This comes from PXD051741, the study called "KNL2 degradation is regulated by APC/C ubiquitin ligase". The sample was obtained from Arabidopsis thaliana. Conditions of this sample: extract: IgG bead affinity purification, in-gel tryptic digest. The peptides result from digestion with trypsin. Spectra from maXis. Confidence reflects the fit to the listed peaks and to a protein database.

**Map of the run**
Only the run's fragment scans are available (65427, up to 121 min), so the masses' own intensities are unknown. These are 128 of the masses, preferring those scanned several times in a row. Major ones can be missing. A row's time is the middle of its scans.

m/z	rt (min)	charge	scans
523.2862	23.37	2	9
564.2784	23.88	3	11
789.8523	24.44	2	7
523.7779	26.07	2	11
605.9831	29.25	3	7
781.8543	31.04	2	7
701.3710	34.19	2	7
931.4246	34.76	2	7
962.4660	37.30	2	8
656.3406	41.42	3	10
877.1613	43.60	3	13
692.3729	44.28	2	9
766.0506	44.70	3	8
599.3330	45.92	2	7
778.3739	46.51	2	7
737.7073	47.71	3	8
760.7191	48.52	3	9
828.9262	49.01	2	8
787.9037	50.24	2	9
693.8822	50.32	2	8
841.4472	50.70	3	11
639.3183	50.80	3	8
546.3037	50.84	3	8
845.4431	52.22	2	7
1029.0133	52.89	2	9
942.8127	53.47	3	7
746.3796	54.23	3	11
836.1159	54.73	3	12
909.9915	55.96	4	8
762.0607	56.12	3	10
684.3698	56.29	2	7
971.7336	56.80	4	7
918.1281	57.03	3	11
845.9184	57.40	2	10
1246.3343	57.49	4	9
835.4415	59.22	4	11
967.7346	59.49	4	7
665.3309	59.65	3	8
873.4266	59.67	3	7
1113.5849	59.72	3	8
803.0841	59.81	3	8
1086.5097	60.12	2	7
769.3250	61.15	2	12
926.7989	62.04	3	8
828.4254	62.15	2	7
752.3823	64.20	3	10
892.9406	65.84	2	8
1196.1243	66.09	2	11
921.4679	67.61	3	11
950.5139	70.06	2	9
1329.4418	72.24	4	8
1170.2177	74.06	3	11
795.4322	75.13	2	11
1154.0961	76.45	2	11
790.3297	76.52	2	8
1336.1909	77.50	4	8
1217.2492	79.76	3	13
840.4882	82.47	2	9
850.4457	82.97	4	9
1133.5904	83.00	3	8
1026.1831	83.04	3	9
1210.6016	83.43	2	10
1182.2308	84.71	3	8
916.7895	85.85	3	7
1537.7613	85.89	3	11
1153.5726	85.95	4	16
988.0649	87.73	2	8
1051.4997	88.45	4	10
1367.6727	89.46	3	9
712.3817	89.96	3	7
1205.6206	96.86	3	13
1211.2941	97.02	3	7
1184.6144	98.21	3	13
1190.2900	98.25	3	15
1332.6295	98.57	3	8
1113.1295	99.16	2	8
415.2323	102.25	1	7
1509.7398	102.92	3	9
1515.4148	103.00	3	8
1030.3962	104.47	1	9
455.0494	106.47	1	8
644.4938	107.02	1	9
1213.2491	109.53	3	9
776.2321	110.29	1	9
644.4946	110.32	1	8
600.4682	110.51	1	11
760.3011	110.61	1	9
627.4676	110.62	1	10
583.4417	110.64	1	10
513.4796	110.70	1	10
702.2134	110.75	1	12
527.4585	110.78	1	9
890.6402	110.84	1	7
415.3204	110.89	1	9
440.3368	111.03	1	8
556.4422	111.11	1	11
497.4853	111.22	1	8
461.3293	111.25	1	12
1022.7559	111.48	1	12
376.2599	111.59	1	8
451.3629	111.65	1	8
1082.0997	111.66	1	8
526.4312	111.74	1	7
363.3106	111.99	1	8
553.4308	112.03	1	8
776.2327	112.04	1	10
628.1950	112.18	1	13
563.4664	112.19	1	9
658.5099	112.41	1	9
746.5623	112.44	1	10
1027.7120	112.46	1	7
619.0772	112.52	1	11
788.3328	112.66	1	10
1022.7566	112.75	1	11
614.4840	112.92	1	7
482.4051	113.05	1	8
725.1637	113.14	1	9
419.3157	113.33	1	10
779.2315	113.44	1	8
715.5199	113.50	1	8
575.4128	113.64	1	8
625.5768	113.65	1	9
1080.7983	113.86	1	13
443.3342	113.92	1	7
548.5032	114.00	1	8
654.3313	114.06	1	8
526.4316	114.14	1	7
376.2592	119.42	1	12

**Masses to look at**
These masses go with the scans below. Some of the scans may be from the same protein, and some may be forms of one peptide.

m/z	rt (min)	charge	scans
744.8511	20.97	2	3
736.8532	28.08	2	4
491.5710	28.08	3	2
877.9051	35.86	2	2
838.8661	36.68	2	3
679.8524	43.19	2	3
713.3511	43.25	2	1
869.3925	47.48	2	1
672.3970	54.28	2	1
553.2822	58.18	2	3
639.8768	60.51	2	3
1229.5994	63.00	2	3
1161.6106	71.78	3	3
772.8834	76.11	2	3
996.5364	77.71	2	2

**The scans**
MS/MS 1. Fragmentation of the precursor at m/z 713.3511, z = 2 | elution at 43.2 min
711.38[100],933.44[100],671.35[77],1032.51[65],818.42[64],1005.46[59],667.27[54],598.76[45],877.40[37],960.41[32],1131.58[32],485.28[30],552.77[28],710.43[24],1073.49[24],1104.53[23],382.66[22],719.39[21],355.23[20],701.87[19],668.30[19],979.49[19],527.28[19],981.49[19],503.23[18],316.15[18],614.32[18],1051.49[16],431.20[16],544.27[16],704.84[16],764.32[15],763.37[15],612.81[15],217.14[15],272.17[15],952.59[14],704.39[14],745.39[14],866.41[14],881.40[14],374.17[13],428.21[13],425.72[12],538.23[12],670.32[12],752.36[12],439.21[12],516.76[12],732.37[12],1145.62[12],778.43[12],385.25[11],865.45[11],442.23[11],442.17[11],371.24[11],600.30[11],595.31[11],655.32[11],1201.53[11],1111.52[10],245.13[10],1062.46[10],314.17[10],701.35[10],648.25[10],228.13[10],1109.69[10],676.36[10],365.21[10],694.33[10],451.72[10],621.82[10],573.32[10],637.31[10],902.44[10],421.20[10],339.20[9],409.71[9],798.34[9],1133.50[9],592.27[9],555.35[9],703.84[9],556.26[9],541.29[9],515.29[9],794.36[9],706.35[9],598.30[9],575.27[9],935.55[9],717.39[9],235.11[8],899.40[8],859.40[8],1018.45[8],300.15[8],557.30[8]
Assignment: no confident match

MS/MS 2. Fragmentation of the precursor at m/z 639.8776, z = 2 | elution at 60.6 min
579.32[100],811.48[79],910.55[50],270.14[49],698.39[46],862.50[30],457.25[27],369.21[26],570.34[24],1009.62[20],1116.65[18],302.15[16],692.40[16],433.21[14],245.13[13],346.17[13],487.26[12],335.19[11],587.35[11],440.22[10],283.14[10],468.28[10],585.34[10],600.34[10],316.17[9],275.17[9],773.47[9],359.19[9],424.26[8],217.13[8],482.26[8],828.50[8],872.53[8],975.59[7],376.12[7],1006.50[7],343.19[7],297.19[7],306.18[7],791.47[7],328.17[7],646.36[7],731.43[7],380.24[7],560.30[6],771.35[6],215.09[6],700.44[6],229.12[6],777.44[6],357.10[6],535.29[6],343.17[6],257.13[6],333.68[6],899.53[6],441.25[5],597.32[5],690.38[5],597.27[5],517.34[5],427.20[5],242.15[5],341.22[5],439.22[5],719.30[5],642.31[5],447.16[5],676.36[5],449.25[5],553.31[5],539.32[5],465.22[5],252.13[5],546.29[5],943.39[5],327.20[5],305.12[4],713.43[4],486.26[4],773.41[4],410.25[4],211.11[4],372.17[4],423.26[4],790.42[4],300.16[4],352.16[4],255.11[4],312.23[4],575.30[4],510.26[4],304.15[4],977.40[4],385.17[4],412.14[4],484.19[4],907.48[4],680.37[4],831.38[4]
Assignment: (ac)-LNVVIQLPNAR
Certainty: 0.75
Alternatives: none
Fragment assignments:
* 242.15 = a(2)+
* 252.13 = b(2)-H2O+
* 270.14 = b(2)+
* 283.14 = internal PNA
* 312.23 = internal VVI
* 341.22 = a(3)+
* 343.17 = y(3)-NH3+
* 369.21 = b(3)+
* 440.22 = y(4)-NH3+
* 457.25 = y(4)+
* 468.28 = b(4)+
* 553.31 = y(5)-NH3+
* 570.34 = y(5)+
* 692.40 = b(6)-NH3+
* 698.39 = y(6)+
* 811.48 = y(7)+
* 910.55 = y(8)+
* 1009.62 = y(9)+

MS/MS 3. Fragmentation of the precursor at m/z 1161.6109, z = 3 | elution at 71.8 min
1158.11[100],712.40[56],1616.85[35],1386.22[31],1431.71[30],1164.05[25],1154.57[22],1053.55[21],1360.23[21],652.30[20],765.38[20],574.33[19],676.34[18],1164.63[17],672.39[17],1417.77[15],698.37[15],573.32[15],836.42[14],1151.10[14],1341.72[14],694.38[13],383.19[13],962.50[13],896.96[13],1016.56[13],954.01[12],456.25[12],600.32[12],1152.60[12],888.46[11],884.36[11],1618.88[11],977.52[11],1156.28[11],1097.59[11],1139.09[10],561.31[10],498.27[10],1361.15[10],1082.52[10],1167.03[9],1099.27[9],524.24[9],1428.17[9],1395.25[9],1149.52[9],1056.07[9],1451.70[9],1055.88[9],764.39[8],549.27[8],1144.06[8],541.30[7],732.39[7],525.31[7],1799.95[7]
Assignment: QLQQTLPPSALASTWSTLKPEQQLALQSMLSS
Certainty: 0.60
Alternatives: none
Fragment assignments:
* 498.27 = b(4)+
* 524.24 = y(5)+
* 652.30 = y(6)+
* 694.38 = b(6)-H2O+
* 712.40 = b(6)+
* 765.38 = y(7)+
* 836.42 = y(8)+
* 1386.22 = y(26)++
* 1431.71 = y(13)+

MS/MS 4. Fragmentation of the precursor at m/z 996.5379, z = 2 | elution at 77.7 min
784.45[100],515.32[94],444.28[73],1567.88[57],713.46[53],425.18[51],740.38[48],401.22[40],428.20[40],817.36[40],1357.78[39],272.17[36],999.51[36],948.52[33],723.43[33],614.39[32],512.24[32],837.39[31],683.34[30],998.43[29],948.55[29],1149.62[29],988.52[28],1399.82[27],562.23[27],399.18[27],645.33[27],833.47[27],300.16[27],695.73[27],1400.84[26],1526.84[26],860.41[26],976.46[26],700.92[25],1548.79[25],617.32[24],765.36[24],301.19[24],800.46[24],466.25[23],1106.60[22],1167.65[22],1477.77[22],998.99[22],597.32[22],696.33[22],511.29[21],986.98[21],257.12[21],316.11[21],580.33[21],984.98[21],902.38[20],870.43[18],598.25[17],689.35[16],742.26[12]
Assignment: FYNPISDIESLVVAPISK
Certainty: 0.90
Alternatives: none
Fragment assignments:
* 425.18 = b(3)+
* 444.28 = y(4)+
* 515.32 = y(5)+
* 614.39 = y(6)+
* 617.32 = b(5)-H2O+
* 713.46 = y(7)+
* 784.45 = y(15)++
* 837.39 = b(7)+
* 1357.78 = y(13)+
* 1477.77 = b(13)+
* 1548.79 = b(14)+
* 1567.88 = y(15)+

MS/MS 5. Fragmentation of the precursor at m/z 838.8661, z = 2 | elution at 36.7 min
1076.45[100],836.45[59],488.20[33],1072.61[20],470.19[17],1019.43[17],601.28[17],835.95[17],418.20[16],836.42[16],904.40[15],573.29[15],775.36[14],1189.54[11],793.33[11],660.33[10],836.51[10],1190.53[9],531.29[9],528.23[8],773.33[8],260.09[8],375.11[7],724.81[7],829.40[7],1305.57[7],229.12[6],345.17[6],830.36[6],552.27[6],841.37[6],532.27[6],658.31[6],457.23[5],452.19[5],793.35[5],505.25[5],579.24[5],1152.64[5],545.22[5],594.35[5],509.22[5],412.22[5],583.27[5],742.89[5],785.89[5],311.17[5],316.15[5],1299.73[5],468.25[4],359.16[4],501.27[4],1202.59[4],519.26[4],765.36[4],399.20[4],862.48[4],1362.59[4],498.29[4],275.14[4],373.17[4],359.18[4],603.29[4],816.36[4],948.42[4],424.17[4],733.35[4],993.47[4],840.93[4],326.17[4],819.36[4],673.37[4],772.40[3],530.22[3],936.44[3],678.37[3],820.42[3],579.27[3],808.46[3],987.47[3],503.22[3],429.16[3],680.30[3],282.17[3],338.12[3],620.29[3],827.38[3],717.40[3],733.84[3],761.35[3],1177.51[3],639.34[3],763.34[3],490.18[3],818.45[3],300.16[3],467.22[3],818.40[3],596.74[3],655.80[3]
Assignment: LDSGDIGDEDEINER
Certainty: 0.99
Alternatives: none
Fragment assignments:
* 229.12 = b(2)+
* 260.09 = internal DSG
* 316.15 = b(3)+
* 373.17 = b(4)+
* 375.11 = internal DSGD
* 418.20 = y(3)+
* 470.19 = b(5)-H2O+
* 488.20 = b(5)+
* 530.22 = y(9)-NH3++
* 531.29 = y(4)+
* 573.29 = a(6)+
* 583.27 = b(6)-H2O+
* 601.28 = b(6)+
* 658.31 = b(7)+
* 660.33 = y(5)+
* 724.81 = y(13)++
* 773.33 = b(8)+
* 775.36 = y(6)+
* 830.36 = p-NH3++
* 904.40 = y(7)+
* 1019.43 = y(8)+
* 1076.45 = y(9)+
* 1189.54 = y(10)+

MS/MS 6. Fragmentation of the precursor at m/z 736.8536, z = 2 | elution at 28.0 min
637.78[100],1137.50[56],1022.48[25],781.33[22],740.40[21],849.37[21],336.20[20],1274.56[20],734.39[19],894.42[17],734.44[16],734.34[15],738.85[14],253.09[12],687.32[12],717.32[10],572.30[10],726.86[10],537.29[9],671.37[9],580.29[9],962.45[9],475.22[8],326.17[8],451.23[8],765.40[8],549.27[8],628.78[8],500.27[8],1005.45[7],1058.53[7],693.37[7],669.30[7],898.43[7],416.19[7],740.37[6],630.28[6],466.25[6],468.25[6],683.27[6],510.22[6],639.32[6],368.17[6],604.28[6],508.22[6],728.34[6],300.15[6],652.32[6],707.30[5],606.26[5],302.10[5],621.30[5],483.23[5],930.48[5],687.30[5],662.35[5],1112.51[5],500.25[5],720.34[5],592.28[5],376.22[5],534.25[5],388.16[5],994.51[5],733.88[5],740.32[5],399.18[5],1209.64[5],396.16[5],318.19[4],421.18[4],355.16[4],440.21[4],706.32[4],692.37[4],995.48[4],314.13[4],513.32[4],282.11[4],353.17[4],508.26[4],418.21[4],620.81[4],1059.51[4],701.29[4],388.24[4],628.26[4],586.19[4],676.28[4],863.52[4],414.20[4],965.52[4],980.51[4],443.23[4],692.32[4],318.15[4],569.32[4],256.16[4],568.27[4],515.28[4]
Assignment: VVHDQLC(cam)SMVER
Certainty: 0.99
Alternatives: none
Fragment assignments:
* 318.15 = internal SMV
* 318.19 = b(3)-H2O+
* 336.20 = b(3)+
* 451.23 = b(4)+
* 604.28 = y(5)-NH3+
* 621.30 = y(5)+
* 628.78 = y(10)-H2O++
* 637.78 = y(10)++
* 687.32 = y(11)++
* 692.37 = b(6)+
* 728.34 = p-NH3++
* 781.33 = y(6)+
* 894.42 = y(7)+
* 1005.45 = y(8)-NH3+
* 1022.48 = y(8)+
* 1137.50 = y(9)+
* 1274.56 = y(10)+

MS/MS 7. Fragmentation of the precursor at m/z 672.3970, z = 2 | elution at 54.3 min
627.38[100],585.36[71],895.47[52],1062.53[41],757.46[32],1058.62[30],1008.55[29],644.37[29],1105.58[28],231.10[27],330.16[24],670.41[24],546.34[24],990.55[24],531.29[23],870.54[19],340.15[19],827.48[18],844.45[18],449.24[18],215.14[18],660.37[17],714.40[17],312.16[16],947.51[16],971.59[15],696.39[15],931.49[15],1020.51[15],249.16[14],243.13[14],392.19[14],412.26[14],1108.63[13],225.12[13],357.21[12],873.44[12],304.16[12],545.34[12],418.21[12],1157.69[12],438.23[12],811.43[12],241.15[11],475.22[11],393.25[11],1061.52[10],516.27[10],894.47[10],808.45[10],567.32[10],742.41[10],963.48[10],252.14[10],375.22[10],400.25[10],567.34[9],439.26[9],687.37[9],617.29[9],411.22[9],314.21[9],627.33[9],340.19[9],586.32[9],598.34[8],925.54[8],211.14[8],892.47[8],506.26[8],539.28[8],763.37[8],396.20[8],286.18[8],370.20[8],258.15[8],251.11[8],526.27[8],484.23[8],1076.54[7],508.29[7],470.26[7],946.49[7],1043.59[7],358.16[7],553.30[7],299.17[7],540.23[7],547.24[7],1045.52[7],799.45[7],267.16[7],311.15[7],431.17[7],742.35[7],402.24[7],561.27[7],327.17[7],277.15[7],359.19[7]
Assignment: SVVSTILLINER
Certainty: 0.90
Alternatives: none
Fragment assignments:
* 286.18 = b(3)+
* 304.16 = y(2)+
* 418.21 = y(3)+
* 531.29 = y(4)+
* 644.37 = y(5)+
* 757.46 = y(6)+
* 870.54 = y(7)+
* 971.59 = y(8)+
* 1058.62 = y(9)+
* 1157.69 = y(10)+

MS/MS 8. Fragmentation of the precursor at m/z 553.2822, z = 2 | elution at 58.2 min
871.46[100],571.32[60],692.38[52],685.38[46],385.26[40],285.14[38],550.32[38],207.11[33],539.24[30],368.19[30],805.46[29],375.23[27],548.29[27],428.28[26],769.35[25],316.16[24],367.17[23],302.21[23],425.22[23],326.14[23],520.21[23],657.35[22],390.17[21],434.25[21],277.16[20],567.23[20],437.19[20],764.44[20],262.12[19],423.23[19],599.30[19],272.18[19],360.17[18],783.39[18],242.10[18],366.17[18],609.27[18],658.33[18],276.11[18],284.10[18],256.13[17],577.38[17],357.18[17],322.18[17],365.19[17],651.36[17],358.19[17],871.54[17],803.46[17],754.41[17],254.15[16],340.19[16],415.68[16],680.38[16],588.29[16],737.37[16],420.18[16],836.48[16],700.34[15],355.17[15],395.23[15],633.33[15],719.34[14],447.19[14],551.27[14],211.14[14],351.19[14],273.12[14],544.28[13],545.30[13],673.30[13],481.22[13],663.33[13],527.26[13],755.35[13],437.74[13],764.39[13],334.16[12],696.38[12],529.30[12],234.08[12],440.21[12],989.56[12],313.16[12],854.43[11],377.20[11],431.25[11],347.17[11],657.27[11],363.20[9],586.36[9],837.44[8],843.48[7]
Assignment: SFWNWPLR
Certainty: 0.80
Alternatives: none
Fragment assignments:
* 207.11 = a(2)+
* 385.26 = y(3)+
* 544.28 = p-H2O++
* 571.32 = y(4)+
* 685.38 = y(5)+
* 854.43 = y(6)-NH3+
* 871.46 = y(6)+

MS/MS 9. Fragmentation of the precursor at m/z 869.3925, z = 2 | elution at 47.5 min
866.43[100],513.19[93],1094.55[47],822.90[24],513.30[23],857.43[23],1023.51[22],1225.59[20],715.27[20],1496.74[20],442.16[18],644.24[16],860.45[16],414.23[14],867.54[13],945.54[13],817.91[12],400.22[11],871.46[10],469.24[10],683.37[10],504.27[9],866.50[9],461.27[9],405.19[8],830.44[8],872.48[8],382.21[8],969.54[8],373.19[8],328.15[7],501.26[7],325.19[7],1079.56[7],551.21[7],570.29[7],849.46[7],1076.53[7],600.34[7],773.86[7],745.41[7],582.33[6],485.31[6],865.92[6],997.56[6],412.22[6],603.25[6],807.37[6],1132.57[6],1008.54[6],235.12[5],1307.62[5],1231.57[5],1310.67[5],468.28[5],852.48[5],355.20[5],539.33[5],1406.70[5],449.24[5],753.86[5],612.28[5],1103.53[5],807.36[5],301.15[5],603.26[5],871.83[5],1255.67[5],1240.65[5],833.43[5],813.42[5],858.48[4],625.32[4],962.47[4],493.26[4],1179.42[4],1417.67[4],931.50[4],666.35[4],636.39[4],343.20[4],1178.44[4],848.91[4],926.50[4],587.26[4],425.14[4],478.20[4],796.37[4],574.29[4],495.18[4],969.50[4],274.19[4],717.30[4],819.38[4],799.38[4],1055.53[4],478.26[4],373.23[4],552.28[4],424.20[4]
Assignment: (pyro)-QSENAMAYDNAVSAVGK
Certainty: 0.99
Alternatives: none
Fragment assignments:
* 442.16 = b(4)+
* 461.27 = y(5)+
* 495.18 = b(5)-H2O+
* 513.19 = b(5)+
* 644.24 = b(6)+
* 715.27 = b(7)+
* 745.41 = y(8)+
* 860.45 = y(9)+
* 1023.51 = y(10)+
* 1076.53 = y(11)-H2O+
* 1094.55 = y(11)+
* 1178.44 = b(11)+
* 1225.59 = y(12)+

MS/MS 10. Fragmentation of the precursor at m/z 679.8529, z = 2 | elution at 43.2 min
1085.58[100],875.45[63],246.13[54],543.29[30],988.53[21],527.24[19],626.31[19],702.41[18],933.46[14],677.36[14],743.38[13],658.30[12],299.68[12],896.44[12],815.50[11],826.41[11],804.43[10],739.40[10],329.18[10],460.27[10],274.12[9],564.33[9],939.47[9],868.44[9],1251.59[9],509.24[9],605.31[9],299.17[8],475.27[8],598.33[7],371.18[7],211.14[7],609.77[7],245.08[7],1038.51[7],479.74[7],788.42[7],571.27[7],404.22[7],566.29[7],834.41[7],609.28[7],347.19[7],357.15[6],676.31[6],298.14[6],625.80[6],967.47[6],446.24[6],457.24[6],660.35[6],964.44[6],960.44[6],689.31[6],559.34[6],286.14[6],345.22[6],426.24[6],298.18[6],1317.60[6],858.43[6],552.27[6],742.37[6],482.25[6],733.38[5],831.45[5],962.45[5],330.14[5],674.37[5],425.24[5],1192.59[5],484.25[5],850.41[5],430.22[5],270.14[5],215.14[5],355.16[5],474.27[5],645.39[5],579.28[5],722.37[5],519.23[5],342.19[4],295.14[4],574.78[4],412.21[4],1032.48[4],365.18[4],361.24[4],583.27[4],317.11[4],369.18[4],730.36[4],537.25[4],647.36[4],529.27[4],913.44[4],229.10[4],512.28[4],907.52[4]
Assignment: C(cam)LPISNDVLEAK
Certainty: 0.99
Alternatives: none
Fragment assignments:
* 246.13 = a(2)+
* 274.12 = b(2)+
* 298.18 = internal PIS
* 317.11 = internal SND
* 329.18 = y(3)-H2O+
* 347.19 = y(3)+
* 371.18 = b(3)+
* 412.21 = internal PISN
* 460.27 = y(4)+
* 484.25 = b(4)+
* 527.24 = internal PISND
* 543.29 = y(10)++
* 559.34 = y(5)+
* 626.31 = internal PISNDV
* 674.37 = y(6)+
* 788.42 = y(7)+
* 858.43 = y(8)-NH3+
* 875.45 = y(8)+
* 988.53 = y(9)+
* 1085.58 = y(10)+

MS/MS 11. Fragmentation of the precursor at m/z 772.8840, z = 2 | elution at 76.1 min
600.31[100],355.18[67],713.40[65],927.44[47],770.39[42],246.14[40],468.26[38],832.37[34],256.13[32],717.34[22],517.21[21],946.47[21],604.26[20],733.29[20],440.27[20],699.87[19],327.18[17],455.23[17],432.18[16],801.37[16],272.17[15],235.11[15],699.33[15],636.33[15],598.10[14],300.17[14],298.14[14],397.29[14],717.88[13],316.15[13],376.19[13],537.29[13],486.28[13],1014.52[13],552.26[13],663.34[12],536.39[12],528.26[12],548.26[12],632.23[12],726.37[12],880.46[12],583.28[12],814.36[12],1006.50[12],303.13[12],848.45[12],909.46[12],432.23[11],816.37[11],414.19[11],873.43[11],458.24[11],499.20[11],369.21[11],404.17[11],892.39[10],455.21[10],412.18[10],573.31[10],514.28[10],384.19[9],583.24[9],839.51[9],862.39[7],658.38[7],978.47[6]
Assignment: DSIDSSQVLPAWLN
Certainty: 0.90
Alternatives: none
Fragment assignments:
* 246.14 = y(2)+
* 298.14 = b(3)-H2O+
* 303.13 = internal SSQ
* 316.15 = b(3)+
* 355.18 = internal PAW
* 432.23 = y(3)+
* 468.26 = internal LPAW
* 583.28 = y(5)-NH3+
* 600.31 = y(5)+
* 713.40 = y(6)+
* 733.29 = b(7)+
* 814.36 = b(8)-H2O+
* 832.37 = b(8)+
* 927.44 = b(9)-H2O+

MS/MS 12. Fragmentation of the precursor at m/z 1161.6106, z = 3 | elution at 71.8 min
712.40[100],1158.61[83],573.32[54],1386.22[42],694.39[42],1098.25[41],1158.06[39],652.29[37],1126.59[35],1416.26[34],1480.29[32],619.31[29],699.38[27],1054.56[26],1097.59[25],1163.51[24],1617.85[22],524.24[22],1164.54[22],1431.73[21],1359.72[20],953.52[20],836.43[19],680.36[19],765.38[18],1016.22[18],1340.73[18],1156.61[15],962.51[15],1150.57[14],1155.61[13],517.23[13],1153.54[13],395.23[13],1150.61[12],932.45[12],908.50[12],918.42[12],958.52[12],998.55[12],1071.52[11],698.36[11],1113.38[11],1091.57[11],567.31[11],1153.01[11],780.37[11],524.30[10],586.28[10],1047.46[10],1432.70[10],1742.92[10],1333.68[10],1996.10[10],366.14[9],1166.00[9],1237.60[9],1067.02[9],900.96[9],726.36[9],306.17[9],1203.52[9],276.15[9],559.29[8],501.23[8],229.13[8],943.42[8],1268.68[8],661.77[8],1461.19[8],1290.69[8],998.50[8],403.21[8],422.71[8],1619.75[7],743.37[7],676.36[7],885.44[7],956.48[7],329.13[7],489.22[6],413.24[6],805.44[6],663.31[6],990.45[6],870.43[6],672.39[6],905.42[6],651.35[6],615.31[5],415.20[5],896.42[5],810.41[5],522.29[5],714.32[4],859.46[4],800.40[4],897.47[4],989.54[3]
Assignment: QLQQTLPPSALASTWSTLKPEQQLALQSMLSS
Certainty: 0.60
Alternatives: none
Fragment assignments:
* 306.17 = y(3)+
* 395.23 = internal LPPS
* 524.24 = y(5)+
* 652.29 = y(6)+
* 694.39 = b(6)-H2O+
* 712.40 = b(6)+
* 765.38 = y(7)+
* 1155.61 = p-H2O+++
* 1359.72 = b(25)++
* 1386.22 = y(26)++
* 1416.26 = b(26)++
* 1431.73 = y(13)+
* 1480.29 = b(27)++

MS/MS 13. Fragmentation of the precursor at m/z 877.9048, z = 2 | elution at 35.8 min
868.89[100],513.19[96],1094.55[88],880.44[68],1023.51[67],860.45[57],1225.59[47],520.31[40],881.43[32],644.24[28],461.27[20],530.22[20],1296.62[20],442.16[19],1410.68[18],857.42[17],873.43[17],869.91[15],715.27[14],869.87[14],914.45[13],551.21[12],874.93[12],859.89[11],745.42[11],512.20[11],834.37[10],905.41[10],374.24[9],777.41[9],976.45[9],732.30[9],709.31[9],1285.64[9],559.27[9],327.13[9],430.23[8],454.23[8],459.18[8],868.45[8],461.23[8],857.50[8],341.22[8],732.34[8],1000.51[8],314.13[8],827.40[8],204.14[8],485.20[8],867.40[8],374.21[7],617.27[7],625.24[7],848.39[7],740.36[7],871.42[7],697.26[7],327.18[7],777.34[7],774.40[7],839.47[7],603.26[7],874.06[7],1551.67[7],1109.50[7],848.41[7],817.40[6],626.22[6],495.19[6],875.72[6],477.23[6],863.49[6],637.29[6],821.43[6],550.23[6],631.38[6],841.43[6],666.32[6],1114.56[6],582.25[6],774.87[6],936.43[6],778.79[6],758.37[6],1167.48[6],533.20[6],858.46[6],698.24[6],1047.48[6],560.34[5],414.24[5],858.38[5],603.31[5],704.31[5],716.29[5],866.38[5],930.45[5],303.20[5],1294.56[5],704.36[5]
Against scan 9, the neutral mass is about 17.02 Da heavier. The peaks in common include scan 9's y(5)+, y(8)+, y(9)+, y(10)+, y(11)+ and y(12)+. Shifted by that mass: that scan's b(4)+ to 459.18, b(5)+ to 530.22, b(7)+ to 732.30.
Assignment: QSENAMAYDNAVSAVGK
Certainty: 0.99
Alternatives: none
Fragment assignments:
* 204.14 = y(2)+
* 303.20 = y(3)+
* 327.13 = b(3)-H2O+
* 374.24 = y(4)+
* 442.16 = b(4)-NH3+
* 459.18 = b(4)+
* 461.27 = y(5)+
* 512.20 = b(5)-H2O+
* 513.19 = b(5)-NH3+
* 530.22 = b(5)+
* 560.34 = y(6)+
* 631.38 = y(7)+
* 644.24 = b(6)-NH3+
* 715.27 = b(7)-NH3+
* 732.30 = b(7)+
* 745.42 = y(8)+
* 860.45 = y(9)+
* 868.89 = p-H2O++
* 1023.51 = y(10)+
* 1094.55 = y(11)+
* 1225.59 = y(12)+
* 1294.56 = b(12)+
* 1296.62 = y(13)+
* 1410.68 = y(14)+
* 1551.67 = b(15)+

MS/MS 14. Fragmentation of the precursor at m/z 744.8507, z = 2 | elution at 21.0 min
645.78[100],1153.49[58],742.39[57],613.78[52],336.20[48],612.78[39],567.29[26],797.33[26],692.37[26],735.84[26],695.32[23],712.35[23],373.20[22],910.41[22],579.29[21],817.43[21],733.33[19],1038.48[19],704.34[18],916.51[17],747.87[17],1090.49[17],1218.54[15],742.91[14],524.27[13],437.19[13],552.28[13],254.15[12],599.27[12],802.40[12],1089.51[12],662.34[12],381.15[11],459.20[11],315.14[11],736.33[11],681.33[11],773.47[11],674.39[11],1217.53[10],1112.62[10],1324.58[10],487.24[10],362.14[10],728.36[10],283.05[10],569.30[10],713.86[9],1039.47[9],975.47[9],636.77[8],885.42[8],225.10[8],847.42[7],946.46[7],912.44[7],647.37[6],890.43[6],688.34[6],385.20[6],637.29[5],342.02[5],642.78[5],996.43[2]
Against scan 6, this peptide measures about 15.99 Da heavier. Shared peaks include that scan's b(3)+ and b(6)+. Moved by the same mass: that scan's y(5)+ to 637.29, y(6)+ to 797.33, y(7)+ to 910.41, y(8)+ to 1038.48, y(9)+ to 1153.49.
Assignment: VVHDQLC(cam)SM(ox)VER
Certainty: 0.99
Alternatives: none
Fragment assignments:
* 336.20 = b(3)+
* 381.15 = internal HDQ
* 579.29 = b(5)+
* 613.78 = y(10)-CH4SO++
* 636.77 = y(10)-H2O++
* 637.29 = y(5)+
* 645.78 = y(10)++
* 692.37 = b(6)+
* 695.32 = y(11)++
* 733.33 = y(6)-CH4SO+
* 735.84 = p-H2O++
* 736.33 = p-NH3++
* 797.33 = y(6)+
* 910.41 = y(7)+
* 1038.48 = y(8)+
* 1153.49 = y(9)+

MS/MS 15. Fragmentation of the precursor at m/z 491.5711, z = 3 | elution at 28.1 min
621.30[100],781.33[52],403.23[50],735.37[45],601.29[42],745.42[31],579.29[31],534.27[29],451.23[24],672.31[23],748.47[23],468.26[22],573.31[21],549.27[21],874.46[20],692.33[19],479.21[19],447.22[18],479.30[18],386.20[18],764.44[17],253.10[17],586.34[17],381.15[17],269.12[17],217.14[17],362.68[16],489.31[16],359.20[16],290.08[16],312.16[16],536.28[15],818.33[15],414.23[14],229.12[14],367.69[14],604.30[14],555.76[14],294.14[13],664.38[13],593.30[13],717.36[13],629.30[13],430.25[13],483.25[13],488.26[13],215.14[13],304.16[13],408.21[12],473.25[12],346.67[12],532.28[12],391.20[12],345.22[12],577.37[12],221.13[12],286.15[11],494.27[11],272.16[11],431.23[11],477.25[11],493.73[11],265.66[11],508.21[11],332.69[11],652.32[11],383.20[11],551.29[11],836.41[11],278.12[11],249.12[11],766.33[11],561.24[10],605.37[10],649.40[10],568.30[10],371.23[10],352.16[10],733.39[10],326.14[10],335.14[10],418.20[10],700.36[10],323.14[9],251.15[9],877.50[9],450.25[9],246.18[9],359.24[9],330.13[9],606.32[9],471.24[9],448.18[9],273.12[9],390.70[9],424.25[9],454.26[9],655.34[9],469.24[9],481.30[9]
Same neutral mass as scan 6, at another charge and at about the same time. The peaks in common include scan 6's b(4)+, y(5)+ and y(6)+.
Assignment: VVHDQLC(cam)SMVER
Certainty: 0.99
Alternatives: none
Fragment assignments:
* 286.15 = y(2)-H2O+
* 304.16 = y(2)+
* 381.15 = internal HDQ
* 386.20 = y(3)-NH3+
* 403.23 = y(3)+
* 451.23 = b(4)+
* 534.27 = y(4)+
* 579.29 = b(5)+
* 621.30 = y(5)+
* 781.33 = y(6)+

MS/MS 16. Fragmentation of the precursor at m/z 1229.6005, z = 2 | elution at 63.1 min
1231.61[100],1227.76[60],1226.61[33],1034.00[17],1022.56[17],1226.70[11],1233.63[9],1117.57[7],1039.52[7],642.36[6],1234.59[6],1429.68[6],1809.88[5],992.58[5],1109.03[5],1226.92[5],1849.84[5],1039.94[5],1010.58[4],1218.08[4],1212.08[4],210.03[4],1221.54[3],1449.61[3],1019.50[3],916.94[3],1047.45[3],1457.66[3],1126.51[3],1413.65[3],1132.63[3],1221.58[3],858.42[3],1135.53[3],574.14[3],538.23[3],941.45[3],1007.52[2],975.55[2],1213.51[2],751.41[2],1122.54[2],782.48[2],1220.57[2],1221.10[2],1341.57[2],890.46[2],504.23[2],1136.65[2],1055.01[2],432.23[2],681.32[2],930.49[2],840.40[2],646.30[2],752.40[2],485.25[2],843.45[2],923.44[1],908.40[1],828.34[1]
Assignment: none found

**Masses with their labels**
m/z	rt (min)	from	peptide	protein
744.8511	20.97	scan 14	VVHDQLC(cam)SM(ox)VER	Emb2734 (A0A178UQ41)
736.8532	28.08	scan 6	VVHDQLC(cam)SMVER	Emb2734 (A0A178UQ41)
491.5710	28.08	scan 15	VVHDQLC(cam)SMVER	Emb2734 (A0A178UQ41)
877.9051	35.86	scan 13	QSENAMAYDNAVSAVGK	Emb2734 (A0A178UQ41)
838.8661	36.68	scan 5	LDSGDIGDEDEINER	PMIR1
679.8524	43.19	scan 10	C(cam)LPISNDVLEAK	Emb2734 (A0A178UQ41)
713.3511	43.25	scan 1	no label	-
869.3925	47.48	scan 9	(pyro)-QSENAMAYDNAVSAVGK	Emb2734 (A0A178UQ41)
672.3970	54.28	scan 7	SVVSTILLINER	At4g18465
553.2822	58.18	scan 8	SFWNWPLR (uncertain)	PMIR1, if the peptide is right
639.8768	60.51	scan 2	(ac)-LNVVIQLPNAR (uncertain)	Emb2734 (A0A178UQ41), if the peptide is right
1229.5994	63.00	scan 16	no label	-
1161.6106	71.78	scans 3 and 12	QLQQTLPPSALASTWSTLKPEQQLALQSMLSS (uncertain)	Emb2734 (A0A178UQ41), if the peptide is right
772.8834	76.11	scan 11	DSIDSSQVLPAWLN	Emb2734 (A0A178UQ41)
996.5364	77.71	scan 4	FYNPISDIESLVVAPISK	At4g18465

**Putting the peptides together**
- Scans 4 and 7: 2 peptides of Probable pre-mRNA-splicing factor ATP-dependent RNA helicase DEAH9 (At4g18465, F4JRJ6). These scans cover residues 261-272 and 366-383 of its 695 residues.
- Scans 6, 9, 10, 11, 13, 14 and 15: 4 peptides of Emb2734 (AXX17_At5g19740, A0A178UQ41). These scans cover residues 981-997 and 1004-1041 of its 1116 residues. Scans 2, 3 and 12 may belong here too.